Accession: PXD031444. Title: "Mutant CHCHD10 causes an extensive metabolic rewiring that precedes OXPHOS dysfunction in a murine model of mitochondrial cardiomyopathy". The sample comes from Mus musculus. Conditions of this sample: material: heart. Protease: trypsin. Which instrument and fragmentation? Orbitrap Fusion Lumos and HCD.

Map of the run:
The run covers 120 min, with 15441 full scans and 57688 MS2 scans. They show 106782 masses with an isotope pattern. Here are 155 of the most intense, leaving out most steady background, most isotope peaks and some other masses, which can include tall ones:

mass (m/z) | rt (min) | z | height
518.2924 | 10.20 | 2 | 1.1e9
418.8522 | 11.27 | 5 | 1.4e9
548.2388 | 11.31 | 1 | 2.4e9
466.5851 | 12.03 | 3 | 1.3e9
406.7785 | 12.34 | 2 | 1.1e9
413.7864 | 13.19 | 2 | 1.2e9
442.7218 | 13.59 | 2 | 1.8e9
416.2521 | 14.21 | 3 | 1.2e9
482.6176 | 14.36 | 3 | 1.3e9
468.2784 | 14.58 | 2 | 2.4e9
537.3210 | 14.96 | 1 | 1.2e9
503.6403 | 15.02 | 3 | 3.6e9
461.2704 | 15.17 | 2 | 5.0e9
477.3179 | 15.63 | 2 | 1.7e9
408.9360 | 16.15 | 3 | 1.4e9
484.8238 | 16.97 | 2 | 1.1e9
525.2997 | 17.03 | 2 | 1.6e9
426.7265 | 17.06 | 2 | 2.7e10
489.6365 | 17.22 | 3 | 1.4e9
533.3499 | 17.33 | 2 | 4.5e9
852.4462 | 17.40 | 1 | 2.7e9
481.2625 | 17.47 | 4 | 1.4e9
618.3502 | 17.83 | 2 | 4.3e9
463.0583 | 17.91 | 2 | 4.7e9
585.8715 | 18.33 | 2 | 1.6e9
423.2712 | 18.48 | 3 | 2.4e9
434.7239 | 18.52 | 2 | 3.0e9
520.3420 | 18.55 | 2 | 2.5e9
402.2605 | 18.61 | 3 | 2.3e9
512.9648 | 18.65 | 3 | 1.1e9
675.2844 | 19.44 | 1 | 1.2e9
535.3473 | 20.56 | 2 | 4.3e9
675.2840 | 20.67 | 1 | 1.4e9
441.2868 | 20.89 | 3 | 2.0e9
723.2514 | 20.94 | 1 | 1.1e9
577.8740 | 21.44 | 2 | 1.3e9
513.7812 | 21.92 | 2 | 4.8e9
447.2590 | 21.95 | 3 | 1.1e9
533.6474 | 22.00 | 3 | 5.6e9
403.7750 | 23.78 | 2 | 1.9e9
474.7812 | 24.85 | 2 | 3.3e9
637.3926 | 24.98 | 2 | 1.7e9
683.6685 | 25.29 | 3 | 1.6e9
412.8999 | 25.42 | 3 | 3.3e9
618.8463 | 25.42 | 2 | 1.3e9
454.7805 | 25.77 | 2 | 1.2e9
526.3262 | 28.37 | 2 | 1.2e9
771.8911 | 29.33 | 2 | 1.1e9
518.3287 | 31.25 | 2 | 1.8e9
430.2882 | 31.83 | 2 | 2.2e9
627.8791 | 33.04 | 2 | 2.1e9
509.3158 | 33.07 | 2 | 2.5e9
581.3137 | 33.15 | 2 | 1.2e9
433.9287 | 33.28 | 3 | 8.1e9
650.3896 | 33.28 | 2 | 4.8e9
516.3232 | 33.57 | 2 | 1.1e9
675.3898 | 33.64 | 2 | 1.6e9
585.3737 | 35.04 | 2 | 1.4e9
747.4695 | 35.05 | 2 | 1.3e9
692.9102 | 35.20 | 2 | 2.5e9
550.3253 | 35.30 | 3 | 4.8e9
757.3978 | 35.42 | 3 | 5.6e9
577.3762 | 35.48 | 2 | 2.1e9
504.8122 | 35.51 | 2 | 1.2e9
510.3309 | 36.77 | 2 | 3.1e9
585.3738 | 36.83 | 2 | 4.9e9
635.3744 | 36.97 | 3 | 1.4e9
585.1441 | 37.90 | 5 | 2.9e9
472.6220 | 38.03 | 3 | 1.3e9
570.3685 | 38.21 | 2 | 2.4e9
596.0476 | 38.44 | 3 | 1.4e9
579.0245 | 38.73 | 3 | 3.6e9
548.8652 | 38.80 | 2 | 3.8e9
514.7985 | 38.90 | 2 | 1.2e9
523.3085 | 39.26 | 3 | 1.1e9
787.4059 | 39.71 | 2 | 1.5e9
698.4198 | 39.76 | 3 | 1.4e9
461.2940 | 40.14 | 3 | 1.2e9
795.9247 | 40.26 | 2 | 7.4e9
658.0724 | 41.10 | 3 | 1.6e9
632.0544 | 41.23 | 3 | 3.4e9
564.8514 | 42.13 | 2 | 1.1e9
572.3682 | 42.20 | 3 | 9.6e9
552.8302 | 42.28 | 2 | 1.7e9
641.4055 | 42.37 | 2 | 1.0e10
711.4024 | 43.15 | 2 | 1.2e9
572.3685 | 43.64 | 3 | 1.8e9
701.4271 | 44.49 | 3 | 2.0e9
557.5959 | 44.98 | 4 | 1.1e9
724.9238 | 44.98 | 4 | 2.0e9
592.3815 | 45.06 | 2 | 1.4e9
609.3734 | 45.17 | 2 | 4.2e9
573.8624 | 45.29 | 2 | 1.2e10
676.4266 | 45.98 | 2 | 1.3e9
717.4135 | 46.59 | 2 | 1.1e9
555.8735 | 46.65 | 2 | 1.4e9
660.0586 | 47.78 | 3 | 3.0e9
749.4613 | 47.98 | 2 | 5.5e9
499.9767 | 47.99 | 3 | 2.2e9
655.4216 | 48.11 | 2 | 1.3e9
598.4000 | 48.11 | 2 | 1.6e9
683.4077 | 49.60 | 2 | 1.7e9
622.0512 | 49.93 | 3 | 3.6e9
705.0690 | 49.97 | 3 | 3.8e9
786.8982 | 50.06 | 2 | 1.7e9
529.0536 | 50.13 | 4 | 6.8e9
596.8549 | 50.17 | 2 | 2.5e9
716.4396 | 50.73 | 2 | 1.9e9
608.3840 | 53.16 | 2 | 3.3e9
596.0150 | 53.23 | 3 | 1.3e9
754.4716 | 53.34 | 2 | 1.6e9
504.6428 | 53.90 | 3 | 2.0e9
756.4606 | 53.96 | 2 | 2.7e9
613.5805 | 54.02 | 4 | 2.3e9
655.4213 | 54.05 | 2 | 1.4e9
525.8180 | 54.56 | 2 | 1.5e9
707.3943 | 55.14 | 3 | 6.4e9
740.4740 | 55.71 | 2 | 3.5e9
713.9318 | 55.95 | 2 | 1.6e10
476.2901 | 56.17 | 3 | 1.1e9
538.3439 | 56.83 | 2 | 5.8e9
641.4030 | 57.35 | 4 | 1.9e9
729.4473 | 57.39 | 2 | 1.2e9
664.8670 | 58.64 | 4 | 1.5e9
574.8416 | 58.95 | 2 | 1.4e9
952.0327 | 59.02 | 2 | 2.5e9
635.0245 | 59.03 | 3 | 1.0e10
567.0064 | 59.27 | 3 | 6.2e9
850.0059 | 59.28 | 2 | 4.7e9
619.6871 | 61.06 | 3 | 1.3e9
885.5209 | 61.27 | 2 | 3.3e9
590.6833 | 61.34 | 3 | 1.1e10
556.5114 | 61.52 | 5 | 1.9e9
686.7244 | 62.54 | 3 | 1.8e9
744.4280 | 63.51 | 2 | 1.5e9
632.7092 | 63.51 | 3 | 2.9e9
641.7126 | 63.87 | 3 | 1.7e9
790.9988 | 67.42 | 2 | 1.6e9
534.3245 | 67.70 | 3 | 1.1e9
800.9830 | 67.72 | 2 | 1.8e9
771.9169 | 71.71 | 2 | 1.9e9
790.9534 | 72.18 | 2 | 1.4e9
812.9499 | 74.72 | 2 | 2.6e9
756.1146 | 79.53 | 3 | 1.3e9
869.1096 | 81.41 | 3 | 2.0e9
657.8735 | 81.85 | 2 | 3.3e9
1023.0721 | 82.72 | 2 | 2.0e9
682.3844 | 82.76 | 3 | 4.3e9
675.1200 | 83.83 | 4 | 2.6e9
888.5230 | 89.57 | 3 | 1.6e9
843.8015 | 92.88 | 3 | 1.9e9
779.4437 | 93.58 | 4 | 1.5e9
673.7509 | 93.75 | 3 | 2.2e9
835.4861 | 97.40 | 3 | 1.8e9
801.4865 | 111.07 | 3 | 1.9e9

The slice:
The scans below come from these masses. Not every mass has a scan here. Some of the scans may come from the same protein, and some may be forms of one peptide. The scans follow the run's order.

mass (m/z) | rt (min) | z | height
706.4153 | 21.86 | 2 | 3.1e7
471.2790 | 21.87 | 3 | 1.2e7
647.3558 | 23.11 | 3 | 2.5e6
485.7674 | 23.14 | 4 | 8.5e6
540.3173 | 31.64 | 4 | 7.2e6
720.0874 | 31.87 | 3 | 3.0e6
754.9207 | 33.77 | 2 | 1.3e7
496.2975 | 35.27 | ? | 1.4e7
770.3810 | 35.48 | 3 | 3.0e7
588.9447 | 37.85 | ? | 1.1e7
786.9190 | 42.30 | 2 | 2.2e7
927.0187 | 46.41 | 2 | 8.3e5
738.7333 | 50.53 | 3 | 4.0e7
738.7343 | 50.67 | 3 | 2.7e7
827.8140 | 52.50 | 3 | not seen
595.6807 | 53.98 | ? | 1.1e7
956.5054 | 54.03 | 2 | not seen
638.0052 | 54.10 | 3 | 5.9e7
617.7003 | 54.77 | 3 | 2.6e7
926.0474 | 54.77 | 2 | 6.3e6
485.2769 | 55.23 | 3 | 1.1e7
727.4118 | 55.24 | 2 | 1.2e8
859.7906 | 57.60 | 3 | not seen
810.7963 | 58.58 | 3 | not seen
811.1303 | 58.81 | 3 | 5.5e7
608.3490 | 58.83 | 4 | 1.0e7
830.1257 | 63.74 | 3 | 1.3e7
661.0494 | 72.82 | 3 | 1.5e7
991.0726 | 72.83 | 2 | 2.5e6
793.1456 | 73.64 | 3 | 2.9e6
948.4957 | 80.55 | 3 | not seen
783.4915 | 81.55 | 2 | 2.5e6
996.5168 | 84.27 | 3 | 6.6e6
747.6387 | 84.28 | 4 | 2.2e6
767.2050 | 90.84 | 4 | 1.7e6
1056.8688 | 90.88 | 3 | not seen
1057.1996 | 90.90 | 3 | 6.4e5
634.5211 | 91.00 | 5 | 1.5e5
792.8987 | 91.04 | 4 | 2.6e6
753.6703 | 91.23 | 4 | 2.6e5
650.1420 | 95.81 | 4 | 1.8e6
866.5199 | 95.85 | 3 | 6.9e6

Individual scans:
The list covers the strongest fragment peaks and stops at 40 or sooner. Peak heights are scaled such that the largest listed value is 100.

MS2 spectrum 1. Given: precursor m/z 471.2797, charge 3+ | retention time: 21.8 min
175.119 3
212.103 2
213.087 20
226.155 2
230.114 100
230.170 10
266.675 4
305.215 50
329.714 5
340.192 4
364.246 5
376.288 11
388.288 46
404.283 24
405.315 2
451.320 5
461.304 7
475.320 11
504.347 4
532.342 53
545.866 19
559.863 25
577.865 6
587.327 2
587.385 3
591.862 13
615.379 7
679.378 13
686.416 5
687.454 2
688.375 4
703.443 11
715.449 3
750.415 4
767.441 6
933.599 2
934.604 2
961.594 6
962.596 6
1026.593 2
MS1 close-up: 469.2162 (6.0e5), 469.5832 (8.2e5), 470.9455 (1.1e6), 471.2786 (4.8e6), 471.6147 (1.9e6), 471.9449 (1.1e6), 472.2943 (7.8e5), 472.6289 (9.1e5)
Sequences that fit:
1) [TMTpro]-VAGM[Oxidation]AK[TMTpro]PN, probability 99%
Protein: Fatty acid-binding protein, adipocyte (Fabp4, P04117)
Fragment assignments: 212.103 -> y2-H2O, 213.087 -> y2-NH3, 230.114 -> y2, 305.215 -> cleaved tag, 376.288 -> a1, 404.283 -> b1, 475.320 -> b2, 504.347 -> a3, 532.342 -> b3, 591.862 -> b6++, 615.379 -> b4-CH4SO, 679.378 -> b4, 686.416 -> b5-CH4SO, 750.415 -> b5

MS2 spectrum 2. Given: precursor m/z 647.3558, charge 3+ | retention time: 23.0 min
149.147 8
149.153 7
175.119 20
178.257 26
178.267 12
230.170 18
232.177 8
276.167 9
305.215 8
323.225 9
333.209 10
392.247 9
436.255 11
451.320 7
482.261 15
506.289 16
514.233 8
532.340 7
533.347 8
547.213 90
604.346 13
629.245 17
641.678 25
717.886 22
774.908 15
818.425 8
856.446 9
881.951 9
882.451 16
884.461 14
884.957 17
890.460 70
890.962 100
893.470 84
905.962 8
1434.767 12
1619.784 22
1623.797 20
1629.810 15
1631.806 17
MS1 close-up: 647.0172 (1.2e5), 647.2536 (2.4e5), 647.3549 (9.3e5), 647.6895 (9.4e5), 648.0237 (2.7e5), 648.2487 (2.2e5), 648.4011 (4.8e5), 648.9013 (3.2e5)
Sequences that fit:
1) [TMTpro]-SNLTEHQRRTHTR, probability 90%
Protein: RIKEN cDNA 2610008E11 gene (2610008E11Rik, G3X964)
Fragment assignments: 175.119 -> y1, 276.167 -> y2, 305.215 -> cleaved tag, 392.247 -> b1, 506.289 -> b2, 641.678 -> p-NH3+++, 717.886 -> y11++, 774.908 -> y12++, 1434.767 -> y11

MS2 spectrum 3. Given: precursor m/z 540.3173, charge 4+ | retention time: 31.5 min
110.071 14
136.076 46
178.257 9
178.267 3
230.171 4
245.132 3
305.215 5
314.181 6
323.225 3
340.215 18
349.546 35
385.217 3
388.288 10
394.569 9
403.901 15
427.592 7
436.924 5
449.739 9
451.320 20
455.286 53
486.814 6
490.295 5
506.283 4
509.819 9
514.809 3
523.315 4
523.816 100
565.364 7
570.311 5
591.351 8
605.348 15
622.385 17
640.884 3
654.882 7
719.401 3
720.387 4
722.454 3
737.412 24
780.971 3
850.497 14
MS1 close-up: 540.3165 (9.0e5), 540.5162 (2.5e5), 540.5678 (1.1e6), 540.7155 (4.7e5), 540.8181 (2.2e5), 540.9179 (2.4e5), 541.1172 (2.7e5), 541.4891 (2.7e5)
Sequences that fit:
1) [TMTpro]-K[TMTpro]GDHYVLN[Deamidated]GNK[TMTpro], probability 99%
Protein: Isovaleryl-CoA dehydrogenase, mitochondrial (Ivd, Q9JHI5)
Fragment assignments: 110.071 -> Imm-H, 136.076 -> Imm-Y, 305.215 -> cleaved tag, 349.546 -> b4+++, 403.901 -> b5+++, 436.924 -> b6+++, 451.320 -> y1, 455.286 -> b3++, 514.809 -> b4-H2O++, 523.816 -> b4++, 565.364 -> y2, 605.348 -> b5++, 622.385 -> y3, 654.882 -> b6++, 719.401 -> y4-H2O, 720.387 -> y4-NH3, 737.412 -> y4, 850.497 -> y5

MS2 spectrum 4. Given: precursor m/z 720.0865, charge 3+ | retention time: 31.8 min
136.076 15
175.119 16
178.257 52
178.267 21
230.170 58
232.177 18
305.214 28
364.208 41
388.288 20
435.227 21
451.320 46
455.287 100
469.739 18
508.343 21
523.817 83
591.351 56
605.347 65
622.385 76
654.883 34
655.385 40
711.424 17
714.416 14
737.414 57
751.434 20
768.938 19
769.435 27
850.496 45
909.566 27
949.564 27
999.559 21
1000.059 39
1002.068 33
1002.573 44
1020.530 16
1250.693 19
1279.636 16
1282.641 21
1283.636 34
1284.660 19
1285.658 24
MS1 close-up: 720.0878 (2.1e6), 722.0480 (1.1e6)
The same neutral mass as scan 3, in a different charge state and at about the same time. Shared peaks include that scan's b3++, b4++, b5++, b6++, y1, y3, y4 and y5.
Sequences that fit:
1) [TMTpro]-K[TMTpro]GDHYVLN[Deamidated]GNK[TMTpro], probability 99%
Protein: Isovaleryl-CoA dehydrogenase, mitochondrial (Ivd, Q9JHI5)
Fragment assignments: 136.076 -> Imm-Y, 305.214 -> cleaved tag, 451.320 -> y1, 455.287 -> b3++, 523.817 -> b4++, 605.347 -> b5++, 622.385 -> y3, 654.883 -> b6++, 655.385 -> b6++ 13C, 711.424 -> b7++, 714.416 -> p-NH3+++, 737.414 -> y4, 768.938 -> b8++, 769.435 -> b8++ 13C, 850.496 -> y5, 909.566 -> b3, 949.564 -> y6

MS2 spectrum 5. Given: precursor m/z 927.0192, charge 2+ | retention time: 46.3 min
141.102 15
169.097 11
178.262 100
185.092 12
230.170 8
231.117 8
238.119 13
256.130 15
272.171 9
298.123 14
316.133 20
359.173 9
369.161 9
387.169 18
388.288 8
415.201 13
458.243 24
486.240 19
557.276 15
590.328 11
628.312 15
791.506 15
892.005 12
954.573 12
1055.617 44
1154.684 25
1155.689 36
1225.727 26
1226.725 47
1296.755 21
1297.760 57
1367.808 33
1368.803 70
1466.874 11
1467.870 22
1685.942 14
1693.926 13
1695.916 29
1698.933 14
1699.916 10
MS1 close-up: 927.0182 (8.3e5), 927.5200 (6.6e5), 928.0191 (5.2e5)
Sequences that fit:
1) APSMVAAAVTYSK[TMTpro]PR, probability 99%
Protein: ATP synthase F(0) complex subunit g, mitochondrial (Atp5mg, Q9CPQ8)
Fragment assignments: 141.102 -> a2, 169.097 -> b2, 238.119 -> b3-H2O, 256.130 -> b3, 272.171 -> y2, 298.123 -> int(PSM-H2O), 316.133 -> int(PSM), 359.173 -> a4, 369.161 -> b4-H2O, 387.169 -> b4, 415.201 -> int(PSMV), 458.243 -> a5, 486.240 -> b5, 557.276 -> b6, 628.312 -> b7, 791.506 -> y4, 954.573 -> y5, 1055.617 -> y6, 1154.684 -> y7, 1225.727 -> y8, 1296.755 -> y9, 1367.808 -> y10, 1466.874 -> y11

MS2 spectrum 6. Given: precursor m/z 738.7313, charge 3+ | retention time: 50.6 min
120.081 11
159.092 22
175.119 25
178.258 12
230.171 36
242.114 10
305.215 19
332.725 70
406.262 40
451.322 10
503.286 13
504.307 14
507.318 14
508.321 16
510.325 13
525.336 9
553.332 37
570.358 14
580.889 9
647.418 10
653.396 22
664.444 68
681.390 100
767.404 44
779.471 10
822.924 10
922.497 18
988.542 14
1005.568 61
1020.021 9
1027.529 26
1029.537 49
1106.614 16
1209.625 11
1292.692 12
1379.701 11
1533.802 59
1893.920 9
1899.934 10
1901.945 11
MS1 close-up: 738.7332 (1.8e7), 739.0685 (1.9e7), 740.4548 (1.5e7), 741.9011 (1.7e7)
Sequences that fit:
1) [TMTpro]-TFQPGSWTPEDGK[TMTpro]R, probability 99%
Protein: NADH dehydrogenase [ubiquinone] 1 alpha subcomplex assembly factor 2 (Ndufaf2, Q59J78)
Fragment assignments: 120.081 -> Imm-F, 159.092 -> Imm-W, 175.119 -> y1, 242.114 -> int(PGS), 305.215 -> cleaved tag, 332.725 -> y3++, 406.262 -> b1, 503.286 -> y6++, 525.336 -> a2, 553.332 -> b2, 647.418 -> y3-NH3, 653.396 -> a3, 664.444 -> y3, 681.390 -> b3, 767.404 -> y11++, 779.471 -> y4, 822.924 -> y12-NH3++, 922.497 -> b6, 988.542 -> y6-NH3, 1005.568 -> y6, 1106.614 -> y7, 1209.625 -> b8, 1292.692 -> y8, 1533.802 -> y11

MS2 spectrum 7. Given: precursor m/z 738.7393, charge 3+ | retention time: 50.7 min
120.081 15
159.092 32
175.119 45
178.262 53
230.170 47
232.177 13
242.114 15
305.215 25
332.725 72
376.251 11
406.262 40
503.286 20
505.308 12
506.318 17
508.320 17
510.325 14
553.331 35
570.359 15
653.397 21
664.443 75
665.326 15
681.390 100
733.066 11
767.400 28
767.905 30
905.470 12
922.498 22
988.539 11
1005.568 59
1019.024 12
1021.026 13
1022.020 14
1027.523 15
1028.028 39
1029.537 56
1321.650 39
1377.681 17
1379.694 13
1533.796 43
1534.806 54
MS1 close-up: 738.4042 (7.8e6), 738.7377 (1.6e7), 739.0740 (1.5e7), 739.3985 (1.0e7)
The same precursor as scan 6 and at about the same time. Shared peaks include scan 6's b6, y1, y3, y3++, y6, y6++, y11 and y11++.
Sequences that fit:
1) [TMTpro]-TFQPGSWTPEDGK[TMTpro]R, probability 90%
Protein: NADH dehydrogenase [ubiquinone] 1 alpha subcomplex assembly factor 2 (Ndufaf2, Q59J78)
Fragment assignments: 120.081 -> Imm-F, 159.092 -> Imm-W, 175.119 -> y1, 242.114 -> int(PGS), 305.215 -> cleaved tag, 332.725 -> y3++, 406.262 -> b1, 503.286 -> y6++, 553.331 -> b2, 653.397 -> a3, 664.443 -> y3, 681.390 -> b3, 767.400 -> y11++, 767.905 -> y11++ 13C, 905.470 -> b6-NH3, 922.498 -> b6, 988.539 -> y6-NH3, 1005.568 -> y6, 1533.796 -> y11, 1534.806 -> y11 13C

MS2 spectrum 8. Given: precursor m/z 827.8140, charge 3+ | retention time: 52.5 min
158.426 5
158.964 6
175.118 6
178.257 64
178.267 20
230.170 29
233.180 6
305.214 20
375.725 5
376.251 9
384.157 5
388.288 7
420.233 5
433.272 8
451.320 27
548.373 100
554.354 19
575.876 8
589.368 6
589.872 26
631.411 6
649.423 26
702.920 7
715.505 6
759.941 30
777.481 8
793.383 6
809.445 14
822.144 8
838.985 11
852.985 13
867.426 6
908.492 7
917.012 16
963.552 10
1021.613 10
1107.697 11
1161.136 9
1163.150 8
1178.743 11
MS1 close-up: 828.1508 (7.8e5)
Sequences that fit:
1) [TMTpro]-AGLK[TMTpro]EAPENWQTPK[TMTpro], probability 99%
Protein: Small ribosomal subunit protein mS38 (Aurkaip1, Q9DCJ7)
Fragment assignments: 305.214 -> cleaved tag, 376.251 -> b1, 433.272 -> b2, 451.320 -> y1, 548.373 -> y2, 554.354 -> b5++, 589.872 -> b6++, 631.411 -> y3-H2O, 649.423 -> y3, 702.920 -> b8++, 759.941 -> b9++, 777.481 -> y4, 822.144 -> p-NH3+++, 852.985 -> b10++, 908.492 -> b11-NH3++, 917.012 -> b11++, 963.552 -> y5, 1107.697 -> b5, 1178.743 -> b6

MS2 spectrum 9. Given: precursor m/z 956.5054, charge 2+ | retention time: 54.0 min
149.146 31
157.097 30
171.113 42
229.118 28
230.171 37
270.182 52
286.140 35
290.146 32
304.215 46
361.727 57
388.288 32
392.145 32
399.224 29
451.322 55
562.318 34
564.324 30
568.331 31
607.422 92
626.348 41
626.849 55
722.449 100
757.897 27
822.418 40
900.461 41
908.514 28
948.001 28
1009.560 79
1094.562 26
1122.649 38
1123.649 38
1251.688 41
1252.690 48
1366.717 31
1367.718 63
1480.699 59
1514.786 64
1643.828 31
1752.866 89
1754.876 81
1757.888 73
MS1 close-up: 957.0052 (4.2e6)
Sequences that fit:
1) LGVEFDEITADDRK[TMTpro], probability 99%
Protein: Fatty acid-binding protein, adipocyte (Fabp4, P04117)
Fragment assignments: 171.113 -> b2, 270.182 -> b3, 286.140 -> int(GVE), 392.145 -> int(EFD), 399.224 -> b4, 451.322 -> y1, 607.422 -> y2, 626.348 -> y8++, 626.849 -> y8++ 13C, 722.449 -> y3, 908.514 -> y5, 1009.560 -> y6, 1122.649 -> y7, 1123.649 -> y7 13C, 1251.688 -> y8, 1252.690 -> y8 13C, 1366.717 -> y9

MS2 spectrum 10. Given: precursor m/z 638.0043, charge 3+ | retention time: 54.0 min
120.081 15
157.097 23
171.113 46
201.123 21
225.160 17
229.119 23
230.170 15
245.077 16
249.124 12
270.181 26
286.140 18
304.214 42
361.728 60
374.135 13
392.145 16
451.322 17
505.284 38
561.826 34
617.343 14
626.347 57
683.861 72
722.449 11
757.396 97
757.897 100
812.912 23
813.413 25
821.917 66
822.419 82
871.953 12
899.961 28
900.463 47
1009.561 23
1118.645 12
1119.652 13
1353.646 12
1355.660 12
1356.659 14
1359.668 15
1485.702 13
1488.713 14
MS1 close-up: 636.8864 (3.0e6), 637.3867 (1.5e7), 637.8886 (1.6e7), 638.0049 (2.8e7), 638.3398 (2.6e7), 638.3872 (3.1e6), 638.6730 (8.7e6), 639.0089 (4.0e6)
The same neutral mass as scan 9, at another charge and at about the same time. Recurring here: scan 9's b2, b3, y1, y3, y6 and y8++.
Sequences that fit:
1) LGVEFDEITADDRK[TMTpro], probability 99%
Protein: Fatty acid-binding protein, adipocyte (Fabp4, P04117)
Fragment assignments: 120.081 -> Imm-F, 157.097 -> int(GV), 171.113 -> b2, 201.123 -> int(VE-CO), 229.119 -> int(VE), 245.077 -> int(DE), 270.181 -> b3, 286.140 -> int(GVE), 304.214 -> y2++, 361.728 -> y3++, 374.135 -> int(EFD-H2O), 392.145 -> int(EFD), 451.322 -> y1, 505.284 -> y6++, 561.826 -> y7++, 617.343 -> y8-H2O++, 626.347 -> y8++, 683.861 -> y9++, 722.449 -> y3, 757.396 -> y10++, 757.897 -> y10++ 13C, 812.912 -> y11-H2O++, 813.413 -> y11-H2O++ 13C, 821.917 -> y11++, 822.419 -> y11++ 13C, 899.961 -> y13++, 900.463 -> y13++ 13C, 1009.561 -> y6

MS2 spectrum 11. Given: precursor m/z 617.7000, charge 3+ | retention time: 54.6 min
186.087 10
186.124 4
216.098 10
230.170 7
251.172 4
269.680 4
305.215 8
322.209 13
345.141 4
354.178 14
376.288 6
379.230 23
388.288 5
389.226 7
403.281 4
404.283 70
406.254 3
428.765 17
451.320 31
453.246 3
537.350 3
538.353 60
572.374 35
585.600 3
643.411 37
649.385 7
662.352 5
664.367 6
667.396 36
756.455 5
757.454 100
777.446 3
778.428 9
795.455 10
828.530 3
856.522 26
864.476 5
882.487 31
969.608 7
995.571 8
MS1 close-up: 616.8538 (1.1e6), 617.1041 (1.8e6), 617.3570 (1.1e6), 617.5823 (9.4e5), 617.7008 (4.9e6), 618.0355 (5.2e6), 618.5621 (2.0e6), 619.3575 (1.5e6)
Sequences that fit:
1) [TMTpro]-VPAANVLSQESK[TMTpro], probability 99%
Protein: Isovaleryl-CoA dehydrogenase, mitochondrial (Ivd, Q9JHI5)
Fragment assignments: 186.087 -> int(AN), 216.098 -> int(SQ), 269.680 -> y2++, 305.215 -> cleaved tag, 345.141 -> int(SQE), 354.178 -> int(PAAN), 376.288 -> a1, 389.226 -> y4-H2O++, 404.283 -> b1, 451.320 -> y1, 453.246 -> int(PAANV), 538.353 -> y2, 572.374 -> b3, 643.411 -> b4, 649.385 -> y3-H2O, 667.396 -> y3, 757.454 -> b5, 777.446 -> y4-H2O, 778.428 -> y4-NH3, 795.455 -> y4, 828.530 -> a6, 856.522 -> b6, 864.476 -> y5-H2O, 882.487 -> y5, 969.608 -> b7, 995.571 -> y6

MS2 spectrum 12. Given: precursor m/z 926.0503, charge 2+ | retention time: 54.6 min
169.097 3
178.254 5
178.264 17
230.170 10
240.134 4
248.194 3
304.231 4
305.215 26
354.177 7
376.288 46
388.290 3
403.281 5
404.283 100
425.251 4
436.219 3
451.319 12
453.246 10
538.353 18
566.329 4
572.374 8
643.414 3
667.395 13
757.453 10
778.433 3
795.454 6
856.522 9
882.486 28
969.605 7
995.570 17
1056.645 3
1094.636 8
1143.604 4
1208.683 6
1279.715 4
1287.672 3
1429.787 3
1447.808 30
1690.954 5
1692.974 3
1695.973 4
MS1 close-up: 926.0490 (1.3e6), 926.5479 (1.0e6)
Same neutral mass as scan 11, at another charge and at about the same time. Shared peaks include that scan's b6, b7, y1, y2, y3, y4, y5 and y6.
Sequences that fit:
1) [TMTpro]-VPAANVLSQESK[TMTpro], probability 99%
Protein: Isovaleryl-CoA dehydrogenase, mitochondrial (Ivd, Q9JHI5)
Fragment assignments: 169.097 -> int(PA), 240.134 -> int(PAA), 305.215 -> cleaved tag, 354.177 -> int(PAAN), 376.288 -> a1, 404.283 -> b1, 451.319 -> y1, 453.246 -> int(PAANV), 538.353 -> y2, 566.329 -> int(PAANVL), 572.374 -> b3, 643.414 -> b4, 667.395 -> y3, 757.453 -> b5, 778.433 -> y4-NH3, 795.454 -> y4, 856.522 -> b6, 882.486 -> y5, 969.605 -> b7, 995.570 -> y6, 1056.645 -> b8, 1094.636 -> y7, 1208.683 -> y8, 1279.715 -> y9, 1429.787 -> y11-H2O, 1447.808 -> y11

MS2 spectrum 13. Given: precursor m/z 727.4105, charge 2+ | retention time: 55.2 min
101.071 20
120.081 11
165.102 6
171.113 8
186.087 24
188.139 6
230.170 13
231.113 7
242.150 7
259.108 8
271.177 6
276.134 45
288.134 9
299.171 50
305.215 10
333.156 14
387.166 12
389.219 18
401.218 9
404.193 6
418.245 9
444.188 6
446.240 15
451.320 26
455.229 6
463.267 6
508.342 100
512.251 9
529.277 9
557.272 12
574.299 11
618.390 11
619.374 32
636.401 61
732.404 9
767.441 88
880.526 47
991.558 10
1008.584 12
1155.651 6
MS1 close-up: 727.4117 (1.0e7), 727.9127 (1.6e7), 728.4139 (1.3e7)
Sequences that fit:
1) IGQFQLMQGK[TMTpro], probability 99%
Protein: Isovaleryl-CoA dehydrogenase, mitochondrial (Ivd, Q9JHI5)
Fragment assignments: 101.071 -> Imm-Q, 120.081 -> Imm-F, 171.113 -> b2, 186.087 -> int(GQ), 242.150 -> int(QL), 271.177 -> a3, 276.134 -> int(QF), 299.171 -> b3, 305.215 -> cleaved tag, 333.156 -> int(GQF), 389.219 -> int(FQL), 404.193 -> int(QFQ), 418.245 -> a4, 446.240 -> b4, 451.320 -> y1, 508.342 -> y2, 557.272 -> b5-NH3, 574.299 -> b5, 618.390 -> y3-H2O, 619.374 -> y3-NH3, 636.401 -> y3, 767.441 -> y4, 880.526 -> y5, 991.558 -> y6-NH3, 1008.584 -> y6, 1155.651 -> y7

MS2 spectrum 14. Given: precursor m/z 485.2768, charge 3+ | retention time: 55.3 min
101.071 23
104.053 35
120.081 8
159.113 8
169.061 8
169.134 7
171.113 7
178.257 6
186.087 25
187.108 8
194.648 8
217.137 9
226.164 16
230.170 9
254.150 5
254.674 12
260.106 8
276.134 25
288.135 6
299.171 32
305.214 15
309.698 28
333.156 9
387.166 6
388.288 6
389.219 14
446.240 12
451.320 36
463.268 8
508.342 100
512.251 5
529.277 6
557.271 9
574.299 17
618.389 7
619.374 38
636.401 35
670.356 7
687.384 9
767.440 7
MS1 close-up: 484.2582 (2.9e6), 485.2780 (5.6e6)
The same neutral mass as scan 13, in a different charge state and at about the same time. The peaks in common include that scan's b2, b3, b4, b5, y1, y2, y3 and y4.
Sequences that fit:
1) IGQFQLMQGK[TMTpro], probability 99%
Protein: Isovaleryl-CoA dehydrogenase, mitochondrial (Ivd, Q9JHI5)
Fragment assignments: 101.071 -> Imm-Q, 104.053 -> Imm-M, 120.081 -> Imm-F, 171.113 -> b2, 186.087 -> int(GQ), 226.164 -> y1++, 254.674 -> y2++, 260.106 -> int(MQ), 276.134 -> int(QF), 299.171 -> b3, 305.214 -> cleaved tag, 333.156 -> int(GQF), 389.219 -> int(FQL), 446.240 -> b4, 451.320 -> y1, 508.342 -> y2, 557.271 -> b5-NH3, 574.299 -> b5, 618.389 -> y3-H2O, 619.374 -> y3-NH3, 636.401 -> y3, 670.356 -> b6-NH3, 687.384 -> b6, 767.440 -> y4

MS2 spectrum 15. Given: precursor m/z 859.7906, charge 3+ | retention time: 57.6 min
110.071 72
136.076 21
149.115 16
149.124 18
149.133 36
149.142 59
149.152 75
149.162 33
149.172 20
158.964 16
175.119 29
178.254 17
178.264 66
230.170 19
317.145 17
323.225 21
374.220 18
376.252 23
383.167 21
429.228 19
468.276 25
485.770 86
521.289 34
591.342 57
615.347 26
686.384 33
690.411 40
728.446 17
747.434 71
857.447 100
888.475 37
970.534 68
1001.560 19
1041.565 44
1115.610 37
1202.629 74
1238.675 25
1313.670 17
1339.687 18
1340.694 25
Sequences that fit:
1) [TMTpro]-ASGAVGLSYGAHSNLC[Carbamidomethyl]VNQIVR, probability 99%
Protein: Isovaleryl-CoA dehydrogenase, mitochondrial (Ivd, Q9JHI5)
Fragment assignments: 110.071 -> Imm-H, 136.076 -> Imm-Y, 175.119 -> y1, 376.252 -> b1, 591.342 -> b4, 690.411 -> b5, 728.446 -> y6, 747.434 -> b6, 888.475 -> y7, 1001.560 -> y8, 1115.610 -> y9, 1202.629 -> y10, 1238.675 -> b11, 1339.687 -> y11, 1340.694 -> y11 13C

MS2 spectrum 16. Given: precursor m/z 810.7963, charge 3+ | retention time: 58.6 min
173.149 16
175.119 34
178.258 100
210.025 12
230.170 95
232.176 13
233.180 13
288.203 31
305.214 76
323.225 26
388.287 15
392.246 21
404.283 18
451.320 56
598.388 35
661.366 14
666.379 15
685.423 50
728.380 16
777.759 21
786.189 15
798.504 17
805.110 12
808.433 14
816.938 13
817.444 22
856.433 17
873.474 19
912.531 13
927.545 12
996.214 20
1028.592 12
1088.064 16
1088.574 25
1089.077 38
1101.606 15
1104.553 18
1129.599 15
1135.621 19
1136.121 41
Sequences that fit:
1) [TMTpro]-SESTFK[TMTpro]NTEISFK[TMTpro], probability 99%
Protein: Fatty acid-binding protein, adipocyte (Fabp4, P04117)
Fragment assignments: 305.214 -> cleaved tag, 392.246 -> b1, 451.320 -> y1, 598.388 -> y2, 685.423 -> y3, 798.504 -> y4, 808.433 -> b9-NH3++, 816.938 -> b9++, 817.444 -> b9++ 13C, 856.433 -> b5, 873.474 -> b10++, 927.545 -> y5, 1028.592 -> y6

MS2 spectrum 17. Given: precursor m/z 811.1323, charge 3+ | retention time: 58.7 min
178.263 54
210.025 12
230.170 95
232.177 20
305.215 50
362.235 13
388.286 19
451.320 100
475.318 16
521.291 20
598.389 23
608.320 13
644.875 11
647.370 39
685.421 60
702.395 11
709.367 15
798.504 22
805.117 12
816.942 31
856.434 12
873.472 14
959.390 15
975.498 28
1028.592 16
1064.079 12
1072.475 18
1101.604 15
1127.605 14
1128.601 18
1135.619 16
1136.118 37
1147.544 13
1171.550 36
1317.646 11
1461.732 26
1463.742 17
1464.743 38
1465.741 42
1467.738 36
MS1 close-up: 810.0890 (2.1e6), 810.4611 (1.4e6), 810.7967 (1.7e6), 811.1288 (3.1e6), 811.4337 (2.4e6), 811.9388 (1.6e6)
Sequences that fit:
1) [TMTpro]-SESTFK[TMTpro]NTEISFK[TMTpro] as its M+1 isotope, probability 99%
Protein: Fatty acid-binding protein, adipocyte (Fabp4, P04117)
Fragment assignments: 305.215 -> cleaved tag, 451.320 -> y1, 521.291 -> b2, 598.389 -> y2, 608.320 -> b3, 644.875 -> b6++, 685.421 -> y3, 709.367 -> b4, 798.504 -> y4, 805.117 -> p-NH3+++, 816.942 -> b9++, 856.434 -> b5, 873.472 -> b10++, 1028.592 -> y6

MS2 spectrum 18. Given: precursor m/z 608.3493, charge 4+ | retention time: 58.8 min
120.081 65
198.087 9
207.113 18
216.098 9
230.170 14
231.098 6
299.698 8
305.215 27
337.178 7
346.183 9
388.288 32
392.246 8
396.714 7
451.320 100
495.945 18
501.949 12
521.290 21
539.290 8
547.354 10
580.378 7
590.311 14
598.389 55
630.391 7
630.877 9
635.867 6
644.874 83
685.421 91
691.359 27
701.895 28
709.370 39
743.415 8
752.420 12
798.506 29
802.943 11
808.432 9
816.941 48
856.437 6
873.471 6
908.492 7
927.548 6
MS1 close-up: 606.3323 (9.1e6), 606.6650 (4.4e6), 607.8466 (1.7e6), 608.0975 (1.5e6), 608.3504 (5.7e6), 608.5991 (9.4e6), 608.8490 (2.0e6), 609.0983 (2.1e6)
The same neutral mass as scan 16, at another charge and at about the same time. The peaks in common include scan 16's b1, b5, b9++, y1, y2, y3, y4 and y5.
Sequences that fit:
1) [TMTpro]-SESTFK[TMTpro]NTEISFK[TMTpro], probability 99%
Protein: Fatty acid-binding protein, adipocyte (Fabp4, P04117)
Fragment assignments: 120.081 -> Imm-F, 198.087 -> int(NT-H2O), 216.098 -> int(NT), 231.098 -> int(TE), 299.698 -> y2++, 305.215 -> cleaved tag, 392.246 -> b1, 451.320 -> y1, 521.290 -> b2, 547.354 -> int(K[TMTpro]N), 580.378 -> y2-H2O, 590.311 -> b3-H2O, 598.389 -> y2, 635.867 -> b6-H2O++, 644.874 -> b6++, 685.421 -> y3, 691.359 -> b4-H2O, 701.895 -> b7++, 709.370 -> b4, 743.415 -> b8-H2O++, 752.420 -> b8++, 798.506 -> y4, 808.432 -> b9-NH3++, 816.941 -> b9++, 856.437 -> b5, 908.492 -> b11-NH3++, 927.548 -> y5

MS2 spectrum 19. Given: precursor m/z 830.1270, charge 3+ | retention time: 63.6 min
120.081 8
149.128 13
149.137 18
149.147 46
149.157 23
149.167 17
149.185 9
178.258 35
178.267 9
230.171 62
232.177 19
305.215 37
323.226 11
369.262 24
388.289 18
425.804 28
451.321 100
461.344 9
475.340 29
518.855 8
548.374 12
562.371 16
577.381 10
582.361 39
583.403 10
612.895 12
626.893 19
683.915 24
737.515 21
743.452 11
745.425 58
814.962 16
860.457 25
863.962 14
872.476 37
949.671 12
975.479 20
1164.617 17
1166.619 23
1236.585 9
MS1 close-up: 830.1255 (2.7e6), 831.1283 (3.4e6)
Sequences that fit:
1) [TMTpro]-K[TMTpro]LVSSENFDDYMK[TMTpro], probability 99%
Protein: Fatty acid-binding protein, adipocyte (Fabp4, P04117)
Fragment assignments: 120.081 -> Imm-F, 305.215 -> cleaved tag, 369.262 -> b1++, 425.804 -> b2++, 451.321 -> y1, 475.340 -> b3++, 518.855 -> b4++, 562.371 -> b5++, 582.361 -> y2, 626.893 -> b6++, 683.915 -> b7++, 737.515 -> b1, 745.425 -> y3, 814.962 -> b9++, 860.457 -> y4, 863.962 -> b10-NH3++, 872.476 -> b10++, 949.671 -> b3, 975.479 -> y5, 1236.585 -> y7

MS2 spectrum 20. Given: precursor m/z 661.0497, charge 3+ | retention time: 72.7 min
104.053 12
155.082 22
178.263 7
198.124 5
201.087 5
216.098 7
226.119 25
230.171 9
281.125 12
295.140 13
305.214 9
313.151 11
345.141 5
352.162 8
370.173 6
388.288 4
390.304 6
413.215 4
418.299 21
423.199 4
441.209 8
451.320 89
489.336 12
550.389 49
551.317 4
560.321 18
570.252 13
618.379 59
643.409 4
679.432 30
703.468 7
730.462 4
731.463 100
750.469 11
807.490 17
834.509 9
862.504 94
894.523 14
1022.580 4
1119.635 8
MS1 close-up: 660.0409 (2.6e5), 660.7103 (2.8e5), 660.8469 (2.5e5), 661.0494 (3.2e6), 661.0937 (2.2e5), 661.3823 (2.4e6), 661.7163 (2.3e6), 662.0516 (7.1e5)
Sequences that fit:
1) [TMTpro]-IAELMPGASGAEVK[TMTpro], probability 99%
Protein: 26S proteasome regulatory subunit 8 (Psmc5, P62196)
Fragment assignments: 104.053 -> Imm-M, 155.082 -> int(PG), 201.087 -> int(AE), 216.098 -> int(GAS), 226.119 -> int(PGA), 305.214 -> cleaved tag, 313.151 -> int(PGAS), 345.141 -> int(SGAE), 370.173 -> int(PGASG), 390.304 -> a1, 418.299 -> b1, 441.209 -> int(PGASGA), 451.320 -> y1, 489.336 -> b2, 550.389 -> y2, 551.317 -> y9-H2O++, 560.321 -> y9++, 618.379 -> b3, 679.432 -> y3, 703.468 -> a4, 731.463 -> b4, 750.469 -> y4, 807.490 -> y5, 834.509 -> a5, 862.504 -> b5, 894.523 -> y6, 1022.580 -> y8, 1119.635 -> y9

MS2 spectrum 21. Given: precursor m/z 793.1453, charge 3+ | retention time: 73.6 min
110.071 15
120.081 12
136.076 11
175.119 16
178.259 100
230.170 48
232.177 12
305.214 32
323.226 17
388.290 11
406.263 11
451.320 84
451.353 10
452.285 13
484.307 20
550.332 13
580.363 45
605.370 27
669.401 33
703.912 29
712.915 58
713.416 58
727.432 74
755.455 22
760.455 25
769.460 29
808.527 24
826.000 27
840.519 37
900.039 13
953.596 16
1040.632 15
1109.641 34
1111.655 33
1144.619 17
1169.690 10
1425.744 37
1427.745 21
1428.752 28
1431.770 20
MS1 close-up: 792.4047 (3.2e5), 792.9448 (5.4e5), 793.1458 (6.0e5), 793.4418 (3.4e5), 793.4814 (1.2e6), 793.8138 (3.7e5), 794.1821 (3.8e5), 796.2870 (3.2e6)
Sequences that fit:
1) [TMTpro]-TK[TMTpro]ELEQSLLFEK[TMTpro], probability 99%
Protein: CAP-GLY domain containing linker protein 1 (Clip1, F8WIA1)
Fragment assignments: 120.081 -> Imm-F, 305.214 -> cleaved tag, 406.263 -> b1, 451.320 -> y1, 484.307 -> b3++, 580.363 -> y2, 605.370 -> b5++, 669.401 -> b6++, 703.912 -> b7-H2O++, 712.915 -> b7++, 713.416 -> b7++ 13C, 727.432 -> y3, 760.455 -> b8-H2O++, 769.460 -> b8++, 826.000 -> b9++, 840.519 -> y4, 953.596 -> y5, 1040.632 -> y6

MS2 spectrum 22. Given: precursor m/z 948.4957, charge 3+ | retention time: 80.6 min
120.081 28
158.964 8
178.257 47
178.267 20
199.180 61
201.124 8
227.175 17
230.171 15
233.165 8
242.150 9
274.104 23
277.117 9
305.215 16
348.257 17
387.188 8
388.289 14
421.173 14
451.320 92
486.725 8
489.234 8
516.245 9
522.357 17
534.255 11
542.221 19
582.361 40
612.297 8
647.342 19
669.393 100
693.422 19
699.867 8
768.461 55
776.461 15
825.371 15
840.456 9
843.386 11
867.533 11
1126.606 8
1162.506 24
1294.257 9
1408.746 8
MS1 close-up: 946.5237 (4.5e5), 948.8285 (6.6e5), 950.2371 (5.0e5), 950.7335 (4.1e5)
Sequences that fit:
1) LISGEFIGALAM[Oxidation]SEPNAGSDVVSMK[TMTpro], probability 90%
Protein: Isovaleryl-CoA dehydrogenase, mitochondrial (Ivd, Q9JHI5)
Fragment assignments: 120.081 -> Imm-F, 199.180 -> a2, 201.124 -> int(IS), 227.175 -> b2, 242.150 -> int(IGA), 274.104 -> int(SGE), 277.117 -> int(EF), 305.215 -> cleaved tag, 387.188 -> int(ISGE), 421.173 -> int(SGEF), 451.320 -> y1, 542.221 -> int(PNAGSD), 582.361 -> y2, 647.342 -> b6, 669.393 -> y3, 768.461 -> y4, 867.533 -> y5, 1126.606 -> y8, 1408.746 -> y11

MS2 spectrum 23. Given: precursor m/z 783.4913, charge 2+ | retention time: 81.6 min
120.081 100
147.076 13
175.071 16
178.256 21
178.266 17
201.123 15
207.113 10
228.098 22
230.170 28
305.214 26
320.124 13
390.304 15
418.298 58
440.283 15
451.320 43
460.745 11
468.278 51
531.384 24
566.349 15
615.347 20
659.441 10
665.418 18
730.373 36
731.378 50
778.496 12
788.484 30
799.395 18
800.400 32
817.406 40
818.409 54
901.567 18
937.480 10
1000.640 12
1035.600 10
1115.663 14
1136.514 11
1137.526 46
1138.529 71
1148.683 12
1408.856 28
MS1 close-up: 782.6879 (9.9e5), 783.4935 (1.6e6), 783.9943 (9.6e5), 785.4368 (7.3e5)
Sequences that fit:
1) [TMTpro]-LIQEIVDK[TMTpro], probability 99%
Protein: Fragile X messenger ribonucleoprotein 1 (Fmr1, P35922)
Fragment assignments: 305.214 -> cleaved tag, 390.304 -> a1, 418.298 -> b1, 451.320 -> y1, 531.384 -> b2, 566.349 -> y2, 659.441 -> b3, 665.418 -> y3, 778.496 -> y4, 788.484 -> b4, 901.567 -> b5, 1000.640 -> b6, 1035.600 -> y6, 1115.663 -> b7, 1148.683 -> y7

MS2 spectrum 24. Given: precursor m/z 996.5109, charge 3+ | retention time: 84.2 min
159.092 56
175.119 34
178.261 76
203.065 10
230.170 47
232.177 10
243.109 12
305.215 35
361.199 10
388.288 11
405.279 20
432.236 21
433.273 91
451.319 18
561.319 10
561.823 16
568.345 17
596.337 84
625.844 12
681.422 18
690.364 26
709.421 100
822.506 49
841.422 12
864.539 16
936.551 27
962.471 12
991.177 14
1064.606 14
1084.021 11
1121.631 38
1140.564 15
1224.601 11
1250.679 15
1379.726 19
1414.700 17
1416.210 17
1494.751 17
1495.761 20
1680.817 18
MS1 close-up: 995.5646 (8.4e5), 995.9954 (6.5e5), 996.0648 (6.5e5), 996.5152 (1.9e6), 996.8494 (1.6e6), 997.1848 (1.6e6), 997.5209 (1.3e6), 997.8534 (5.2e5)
Sequences that fit:
1) [TMTpro]-QYLLNQGWWDEEQEK[TMTpro]AWR, probability 90%
Protein: 2-oxoisovalerate dehydrogenase subunit alpha, mitochondrial (Bckdha, P50136)
Fragment assignments: 159.092 -> Imm-W, 175.119 -> y1, 243.109 -> int(NQ), 305.215 -> cleaved tag, 361.199 -> y2, 405.279 -> a1, 432.236 -> y3, 433.273 -> b1, 561.319 -> y6++, 568.345 -> a2, 596.337 -> b2, 625.844 -> y7++, 681.422 -> a3, 690.364 -> y8++, 709.421 -> b3, 822.506 -> b4, 864.539 -> y4, 936.551 -> b5, 962.471 -> y12++, 1064.606 -> b6, 1121.631 -> b7, 1250.679 -> y7, 1379.726 -> y8, 1494.751 -> y9, 1495.761 -> y9 13C, 1680.817 -> y10

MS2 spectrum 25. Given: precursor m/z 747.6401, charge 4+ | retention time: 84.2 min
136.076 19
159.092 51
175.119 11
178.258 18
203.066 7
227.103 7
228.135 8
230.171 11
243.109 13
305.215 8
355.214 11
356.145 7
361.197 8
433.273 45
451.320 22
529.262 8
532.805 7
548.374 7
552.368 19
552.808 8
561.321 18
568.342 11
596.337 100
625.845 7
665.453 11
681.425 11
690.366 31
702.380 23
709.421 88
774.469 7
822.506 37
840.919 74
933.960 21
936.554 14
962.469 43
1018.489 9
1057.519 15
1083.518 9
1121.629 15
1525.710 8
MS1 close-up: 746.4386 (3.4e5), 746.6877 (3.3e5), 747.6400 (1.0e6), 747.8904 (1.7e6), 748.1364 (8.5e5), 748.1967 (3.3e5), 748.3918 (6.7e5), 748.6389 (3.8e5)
The same neutral mass as scan 24, at another charge and at about the same time. Shared peaks include that scan's b5, b7, y1, y2, y6++, y7++, y8++ and y12++.
Sequences that fit:
1) [TMTpro]-QYLLNQGWWDEEQEK[TMTpro]AWR, probability 99%
Protein: 2-oxoisovalerate dehydrogenase subunit alpha, mitochondrial (Bckdha, P50136)
Fragment assignments: 136.076 -> Imm-Y, 159.092 -> Imm-W, 175.119 -> y1, 228.135 -> int(LN), 243.109 -> int(NQ), 305.215 -> cleaved tag, 361.197 -> y2, 433.273 -> b1, 552.808 -> y6-NH3++, 561.321 -> y6++, 568.342 -> a2, 596.337 -> b2, 625.845 -> y7++, 681.425 -> a3, 690.366 -> y8++, 709.421 -> b3, 822.506 -> b4, 840.919 -> y10++, 933.960 -> y11++, 936.554 -> b5, 962.469 -> y12++, 1083.518 -> y14++, 1121.629 -> b7

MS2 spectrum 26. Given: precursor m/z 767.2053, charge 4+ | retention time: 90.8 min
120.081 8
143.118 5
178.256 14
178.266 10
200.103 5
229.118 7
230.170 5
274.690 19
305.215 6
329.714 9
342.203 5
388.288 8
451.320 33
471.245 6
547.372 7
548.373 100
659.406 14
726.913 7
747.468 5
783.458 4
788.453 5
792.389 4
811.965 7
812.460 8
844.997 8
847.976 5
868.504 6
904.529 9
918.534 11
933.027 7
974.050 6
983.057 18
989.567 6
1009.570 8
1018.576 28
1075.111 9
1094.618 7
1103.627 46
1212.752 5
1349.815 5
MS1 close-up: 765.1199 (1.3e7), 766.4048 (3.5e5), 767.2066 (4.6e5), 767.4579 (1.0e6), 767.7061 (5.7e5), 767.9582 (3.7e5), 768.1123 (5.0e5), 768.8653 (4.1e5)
Sequences that fit:
1) EVIELPVK[TMTpro]HPELFEALGIAQPK[TMTpro], probability 99%
Protein: 26S proteasome regulatory subunit 8 (Psmc5, P62196)
Fragment assignments: 120.081 -> Imm-F, 200.103 -> int(AQ), 229.118 -> b2, 274.690 -> y2++, 305.215 -> cleaved tag, 342.203 -> b3, 451.320 -> y1, 471.245 -> b4, 548.373 -> y2, 659.406 -> y3-NH3, 747.468 -> y4, 788.453 -> b11++, 844.997 -> b12++, 918.534 -> b13++, 974.050 -> b14-H2O++, 983.057 -> b14++, 1009.570 -> b15-H2O++, 1018.576 -> b15++, 1075.111 -> b16++, 1094.618 -> b17-H2O++, 1103.627 -> b17++, 1212.752 -> b8, 1349.815 -> b9

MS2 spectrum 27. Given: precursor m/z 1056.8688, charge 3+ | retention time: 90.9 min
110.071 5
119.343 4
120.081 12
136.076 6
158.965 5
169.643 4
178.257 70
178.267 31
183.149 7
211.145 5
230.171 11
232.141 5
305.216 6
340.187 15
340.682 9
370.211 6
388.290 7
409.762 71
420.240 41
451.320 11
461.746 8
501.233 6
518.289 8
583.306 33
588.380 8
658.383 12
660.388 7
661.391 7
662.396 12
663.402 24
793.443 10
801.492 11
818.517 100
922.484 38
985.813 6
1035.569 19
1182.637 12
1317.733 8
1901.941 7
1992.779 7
Sequences that fit:
1) [TMTpro]-DYPLELFMSQC[Carbamidomethyl]YGNVNDPGK[TMTpro]GR, probability 90%
Protein: 2-oxoisovalerate dehydrogenase subunit alpha, mitochondrial (Bckdha, P50136)
Fragment assignments: 120.081 -> Imm-F, 136.076 -> Imm-Y, 183.149 -> int(PL-CO), 211.145 -> int(PL), 232.141 -> y2, 305.216 -> cleaved tag, 340.187 -> int(PLE), 409.762 -> y5++, 420.240 -> b1, 583.306 -> b2, 793.443 -> b4, 801.492 -> y5-NH3, 818.517 -> y5, 922.484 -> b5, 1035.569 -> b6, 1182.637 -> b7

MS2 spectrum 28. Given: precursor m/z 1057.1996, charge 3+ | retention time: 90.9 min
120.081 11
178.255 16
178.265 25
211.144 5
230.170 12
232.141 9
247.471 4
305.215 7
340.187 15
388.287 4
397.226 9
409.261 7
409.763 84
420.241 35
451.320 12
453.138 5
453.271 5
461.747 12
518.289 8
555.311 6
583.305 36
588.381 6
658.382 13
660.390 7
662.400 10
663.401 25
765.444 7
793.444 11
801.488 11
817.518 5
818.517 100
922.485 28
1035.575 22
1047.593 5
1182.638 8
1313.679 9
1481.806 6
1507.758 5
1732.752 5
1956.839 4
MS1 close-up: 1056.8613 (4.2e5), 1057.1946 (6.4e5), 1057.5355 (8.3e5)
Sequences that fit:
1) [TMTpro]-DYPLELFMSQC[Carbamidomethyl]YGNVNDPGK[TMTpro]GR as its M+1 isotope, probability 90%
Protein: 2-oxoisovalerate dehydrogenase subunit alpha, mitochondrial (Bckdha, P50136)
Fragment assignments: 120.081 -> Imm-F, 211.144 -> int(PL), 232.141 -> y2, 305.215 -> cleaved tag, 340.187 -> int(PLE), 409.763 -> y5++, 420.241 -> b1, 453.271 -> int(PLEL), 555.311 -> a2, 583.305 -> b2, 765.444 -> a4, 793.444 -> b4, 801.488 -> y5-NH3, 818.517 -> y5, 922.485 -> b5, 1035.575 -> b6, 1047.593 -> y7, 1182.638 -> b7, 1313.679 -> b8

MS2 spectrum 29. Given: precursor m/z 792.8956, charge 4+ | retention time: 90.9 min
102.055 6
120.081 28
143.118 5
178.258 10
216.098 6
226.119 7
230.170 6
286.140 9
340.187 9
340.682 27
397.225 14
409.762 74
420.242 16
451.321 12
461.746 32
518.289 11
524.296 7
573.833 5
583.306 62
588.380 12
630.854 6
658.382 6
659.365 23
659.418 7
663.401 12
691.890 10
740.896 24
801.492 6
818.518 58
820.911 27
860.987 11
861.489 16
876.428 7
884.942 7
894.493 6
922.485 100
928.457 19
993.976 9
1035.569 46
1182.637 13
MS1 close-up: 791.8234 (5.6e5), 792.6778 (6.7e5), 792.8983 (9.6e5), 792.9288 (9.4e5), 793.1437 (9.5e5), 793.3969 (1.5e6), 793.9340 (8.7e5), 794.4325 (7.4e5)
Same neutral mass as scan 27, in a different charge state and at about the same time. Shared peaks include that scan's b1, b2, b5, b6, b7, y5 and y5++.
Sequences that fit:
1) [TMTpro]-DYPLELFMSQC[Carbamidomethyl]YGNVNDPGK[TMTpro]GR, probability 90%
Protein: 2-oxoisovalerate dehydrogenase subunit alpha, mitochondrial (Bckdha, P50136)
Fragment assignments: 102.055 -> Imm-E, 120.081 -> Imm-F, 216.098 -> int(SQ), 340.187 -> int(PLE), 409.762 -> y5++, 420.242 -> b1, 524.296 -> y7++, 573.833 -> y8++, 583.306 -> b2, 630.854 -> y9++, 659.365 -> y10++, 740.896 -> y11++, 801.492 -> y5-NH3, 818.518 -> y5, 820.911 -> y12++, 876.428 -> y13-NH3++, 884.942 -> y13++, 894.493 -> a5, 922.485 -> b5, 928.457 -> y14++, 993.976 -> y15++, 1035.569 -> b6, 1182.637 -> b7

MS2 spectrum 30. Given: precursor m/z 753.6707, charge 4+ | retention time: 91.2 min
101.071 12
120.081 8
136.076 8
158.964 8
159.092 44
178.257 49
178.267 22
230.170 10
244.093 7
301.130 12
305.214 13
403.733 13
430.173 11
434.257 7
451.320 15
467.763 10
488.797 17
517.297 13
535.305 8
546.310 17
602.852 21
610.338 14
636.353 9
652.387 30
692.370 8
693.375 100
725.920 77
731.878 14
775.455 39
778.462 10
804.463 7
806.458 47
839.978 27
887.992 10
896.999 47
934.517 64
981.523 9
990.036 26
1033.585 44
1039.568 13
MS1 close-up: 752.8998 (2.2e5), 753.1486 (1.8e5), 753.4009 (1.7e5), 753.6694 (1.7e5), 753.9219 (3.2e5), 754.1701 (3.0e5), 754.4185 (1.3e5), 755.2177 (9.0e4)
Sequences that fit:
1) [TMTpro]-ETTGIQVWNEVFVIDRPNGTK[TMTpro], probability 99%
Protein: Atlastin-2 (Atl2, Q6PA06)
Fragment assignments: 101.071 -> Imm-Q, 120.081 -> Imm-F, 159.092 -> Imm-W, 244.093 -> int(NE), 301.130 -> int(WN), 305.214 -> cleaved tag, 430.173 -> int(WNE), 434.257 -> b1, 451.320 -> y1, 488.797 -> y6++, 535.305 -> b2, 546.310 -> y7++, 602.852 -> y8++, 636.353 -> b3, 652.387 -> y9++, 693.375 -> b4, 725.920 -> y10++, 775.455 -> y11++, 778.462 -> a5, 806.458 -> b5, 839.978 -> y12++, 887.992 -> y13-H2O++, 896.999 -> y13++, 934.517 -> b6, 981.523 -> y14-NH3++, 990.036 -> y14++, 1033.585 -> b7, 1039.568 -> y15++

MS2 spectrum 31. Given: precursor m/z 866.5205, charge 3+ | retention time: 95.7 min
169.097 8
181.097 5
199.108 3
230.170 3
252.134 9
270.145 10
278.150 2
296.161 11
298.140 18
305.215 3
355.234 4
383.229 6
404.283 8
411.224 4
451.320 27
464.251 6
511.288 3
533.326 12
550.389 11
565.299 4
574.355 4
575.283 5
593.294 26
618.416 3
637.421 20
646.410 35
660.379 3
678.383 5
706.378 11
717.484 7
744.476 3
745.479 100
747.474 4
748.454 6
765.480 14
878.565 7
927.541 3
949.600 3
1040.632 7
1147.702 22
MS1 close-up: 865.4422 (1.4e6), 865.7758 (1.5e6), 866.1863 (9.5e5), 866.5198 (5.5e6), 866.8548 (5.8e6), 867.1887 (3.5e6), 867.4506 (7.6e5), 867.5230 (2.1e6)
Sequences that fit:
1) [TMTpro]-VELVPPTPAEIPTAIQSVK[TMTpro], probability 99%
Protein: ATP synthase F(0) complex subunit g, mitochondrial (Atp5mg, Q9CPQ8)
Fragment assignments: 169.097 -> int(PA), 181.097 -> int(PT-H2O), 199.108 -> int(PT), 252.134 -> int(TPA-H2O), 270.145 -> int(TPA), 278.150 -> int(PPT-H2O), 296.161 -> int(PPT), 298.140 -> int(PAE), 305.215 -> cleaved tag, 383.229 -> int(IPTA), 404.283 -> b1, 411.224 -> int(PAEI), 451.320 -> y1, 464.251 -> int(PPTPA), 511.288 -> int(PTAIQ), 533.326 -> b2, 550.389 -> y2, 574.355 -> y8++, 593.294 -> int(PPTPAE), 618.416 -> a3, 637.421 -> y3, 646.410 -> b3, 717.484 -> a4, 745.479 -> b4, 747.474 -> y4-H2O, 748.454 -> y4-NH3, 765.480 -> y4, 878.565 -> y5, 949.600 -> y6, 1040.632 -> b7, 1147.702 -> y8

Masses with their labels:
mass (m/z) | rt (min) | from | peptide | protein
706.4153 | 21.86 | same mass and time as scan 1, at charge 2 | [TMTpro]-VAGM[Oxidation]AK[TMTpro]PN | Fabp4
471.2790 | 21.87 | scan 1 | [TMTpro]-VAGM[Oxidation]AK[TMTpro]PN | Fabp4
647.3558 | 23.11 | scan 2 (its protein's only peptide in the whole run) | [TMTpro]-SNLTEHQRRTHTR | RIKEN cDNA 2610008E11 gene (G3X964) (rests on one peptide)
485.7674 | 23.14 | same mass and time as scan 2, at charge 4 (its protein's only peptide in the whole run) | [TMTpro]-SNLTEHQRRTHTR | RIKEN cDNA 2610008E11 gene (G3X964) (rests on one peptide)
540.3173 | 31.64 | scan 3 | [TMTpro]-K[TMTpro]GDHYVLN[Deamidated]GNK[TMTpro] | Ivd
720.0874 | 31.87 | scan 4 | [TMTpro]-K[TMTpro]GDHYVLN[Deamidated]GNK[TMTpro] | Ivd
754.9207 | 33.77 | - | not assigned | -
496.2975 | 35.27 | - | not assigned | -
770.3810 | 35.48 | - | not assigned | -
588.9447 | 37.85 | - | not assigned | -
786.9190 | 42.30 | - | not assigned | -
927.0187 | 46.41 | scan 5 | APSMVAAAVTYSK[TMTpro]PR | Atp5mg
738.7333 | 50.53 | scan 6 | [TMTpro]-TFQPGSWTPEDGK[TMTpro]R | Ndufaf2
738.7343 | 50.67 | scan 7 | [TMTpro]-TFQPGSWTPEDGK[TMTpro]R | Ndufaf2
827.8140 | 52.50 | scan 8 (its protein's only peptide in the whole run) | [TMTpro]-AGLK[TMTpro]EAPENWQTPK[TMTpro] | Aurkaip1 (rests on one peptide)
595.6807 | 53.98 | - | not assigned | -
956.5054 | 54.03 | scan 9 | LGVEFDEITADDRK[TMTpro] | Fabp4
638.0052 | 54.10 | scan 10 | LGVEFDEITADDRK[TMTpro] | Fabp4
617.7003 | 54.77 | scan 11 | [TMTpro]-VPAANVLSQESK[TMTpro] | Ivd
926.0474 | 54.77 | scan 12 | [TMTpro]-VPAANVLSQESK[TMTpro] | Ivd
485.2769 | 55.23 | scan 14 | IGQFQLMQGK[TMTpro] | Ivd
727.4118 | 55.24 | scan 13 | IGQFQLMQGK[TMTpro] | Ivd
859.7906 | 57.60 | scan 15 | [TMTpro]-ASGAVGLSYGAHSNLC[Carbamidomethyl]VNQIVR | Ivd
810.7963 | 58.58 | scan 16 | [TMTpro]-SESTFK[TMTpro]NTEISFK[TMTpro] | Fabp4
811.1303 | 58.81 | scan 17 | [TMTpro]-SESTFK[TMTpro]NTEISFK[TMTpro] as its M+1 isotope | Fabp4
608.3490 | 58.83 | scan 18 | [TMTpro]-SESTFK[TMTpro]NTEISFK[TMTpro] | Fabp4
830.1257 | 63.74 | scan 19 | [TMTpro]-K[TMTpro]LVSSENFDDYMK[TMTpro] | Fabp4
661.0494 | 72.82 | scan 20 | [TMTpro]-IAELMPGASGAEVK[TMTpro] | Psmc5
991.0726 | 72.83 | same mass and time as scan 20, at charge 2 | [TMTpro]-IAELMPGASGAEVK[TMTpro] | Psmc5
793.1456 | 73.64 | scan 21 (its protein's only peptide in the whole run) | [TMTpro]-TK[TMTpro]ELEQSLLFEK[TMTpro] | Clip1 (rests on one peptide)
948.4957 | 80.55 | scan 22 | LISGEFIGALAM[Oxidation]SEPNAGSDVVSMK[TMTpro] | Ivd
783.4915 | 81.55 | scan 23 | [TMTpro]-LIQEIVDK[TMTpro] | Fmr1
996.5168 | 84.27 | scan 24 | [TMTpro]-QYLLNQGWWDEEQEK[TMTpro]AWR | Bckdha
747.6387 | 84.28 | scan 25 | [TMTpro]-QYLLNQGWWDEEQEK[TMTpro]AWR | Bckdha
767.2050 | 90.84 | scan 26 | EVIELPVK[TMTpro]HPELFEALGIAQPK[TMTpro] | Psmc5
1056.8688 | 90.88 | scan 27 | [TMTpro]-DYPLELFMSQC[Carbamidomethyl]YGNVNDPGK[TMTpro]GR | Bckdha
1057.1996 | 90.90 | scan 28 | [TMTpro]-DYPLELFMSQC[Carbamidomethyl]YGNVNDPGK[TMTpro]GR as its M+1 isotope | Bckdha
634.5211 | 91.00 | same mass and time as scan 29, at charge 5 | [TMTpro]-DYPLELFMSQC[Carbamidomethyl]YGNVNDPGK[TMTpro]GR | Bckdha
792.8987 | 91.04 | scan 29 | [TMTpro]-DYPLELFMSQC[Carbamidomethyl]YGNVNDPGK[TMTpro]GR | Bckdha
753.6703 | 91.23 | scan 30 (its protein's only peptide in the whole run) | [TMTpro]-ETTGIQVWNEVFVIDRPNGTK[TMTpro] | Atl2 (rests on one peptide)
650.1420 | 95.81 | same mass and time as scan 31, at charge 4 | [TMTpro]-VELVPPTPAEIPTAIQSVK[TMTpro] | Atp5mg
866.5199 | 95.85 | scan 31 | [TMTpro]-VELVPPTPAEIPTAIQSVK[TMTpro] | Atp5mg

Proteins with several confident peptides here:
- Scans 1, 9, 10, 16, 17, 18 and 19: 4 peptides of Fatty acid-binding protein, adipocyte (Fabp4, P04117). These scans cover residues 10-22, 33-40 and 54-80 of its 132 residues.
- Scans 3, 4, 11, 12, 13, 14, 15 and 22: 5 peptides of Isovaleryl-CoA dehydrogenase, mitochondrial (Ivd, Q9JHI5). These scans cover residues 119-140, 154-178, 184-194, 261-272 and 317-326 of its 424 residues.
- Scans 5 and 31: 2 peptides of ATP synthase F(0) complex subunit g, mitochondrial (Atp5mg, Q9CPQ8). These scans cover residues 12-26 and 36-54 of its 103 residues.
- Scans 20 and 26: 2 peptides of 26S proteasome regulatory subunit 8 (Psmc5, P62196). These scans cover residues 163-184 and 347-360 of its 406 residues.
- Scans 24, 25, 27, 28 and 29: 2 peptides of 2-oxoisovalerate dehydrogenase subunit alpha, mitochondrial (Bckdha, P50136). These scans cover residues 165-186 and 363-380 of its 442 residues.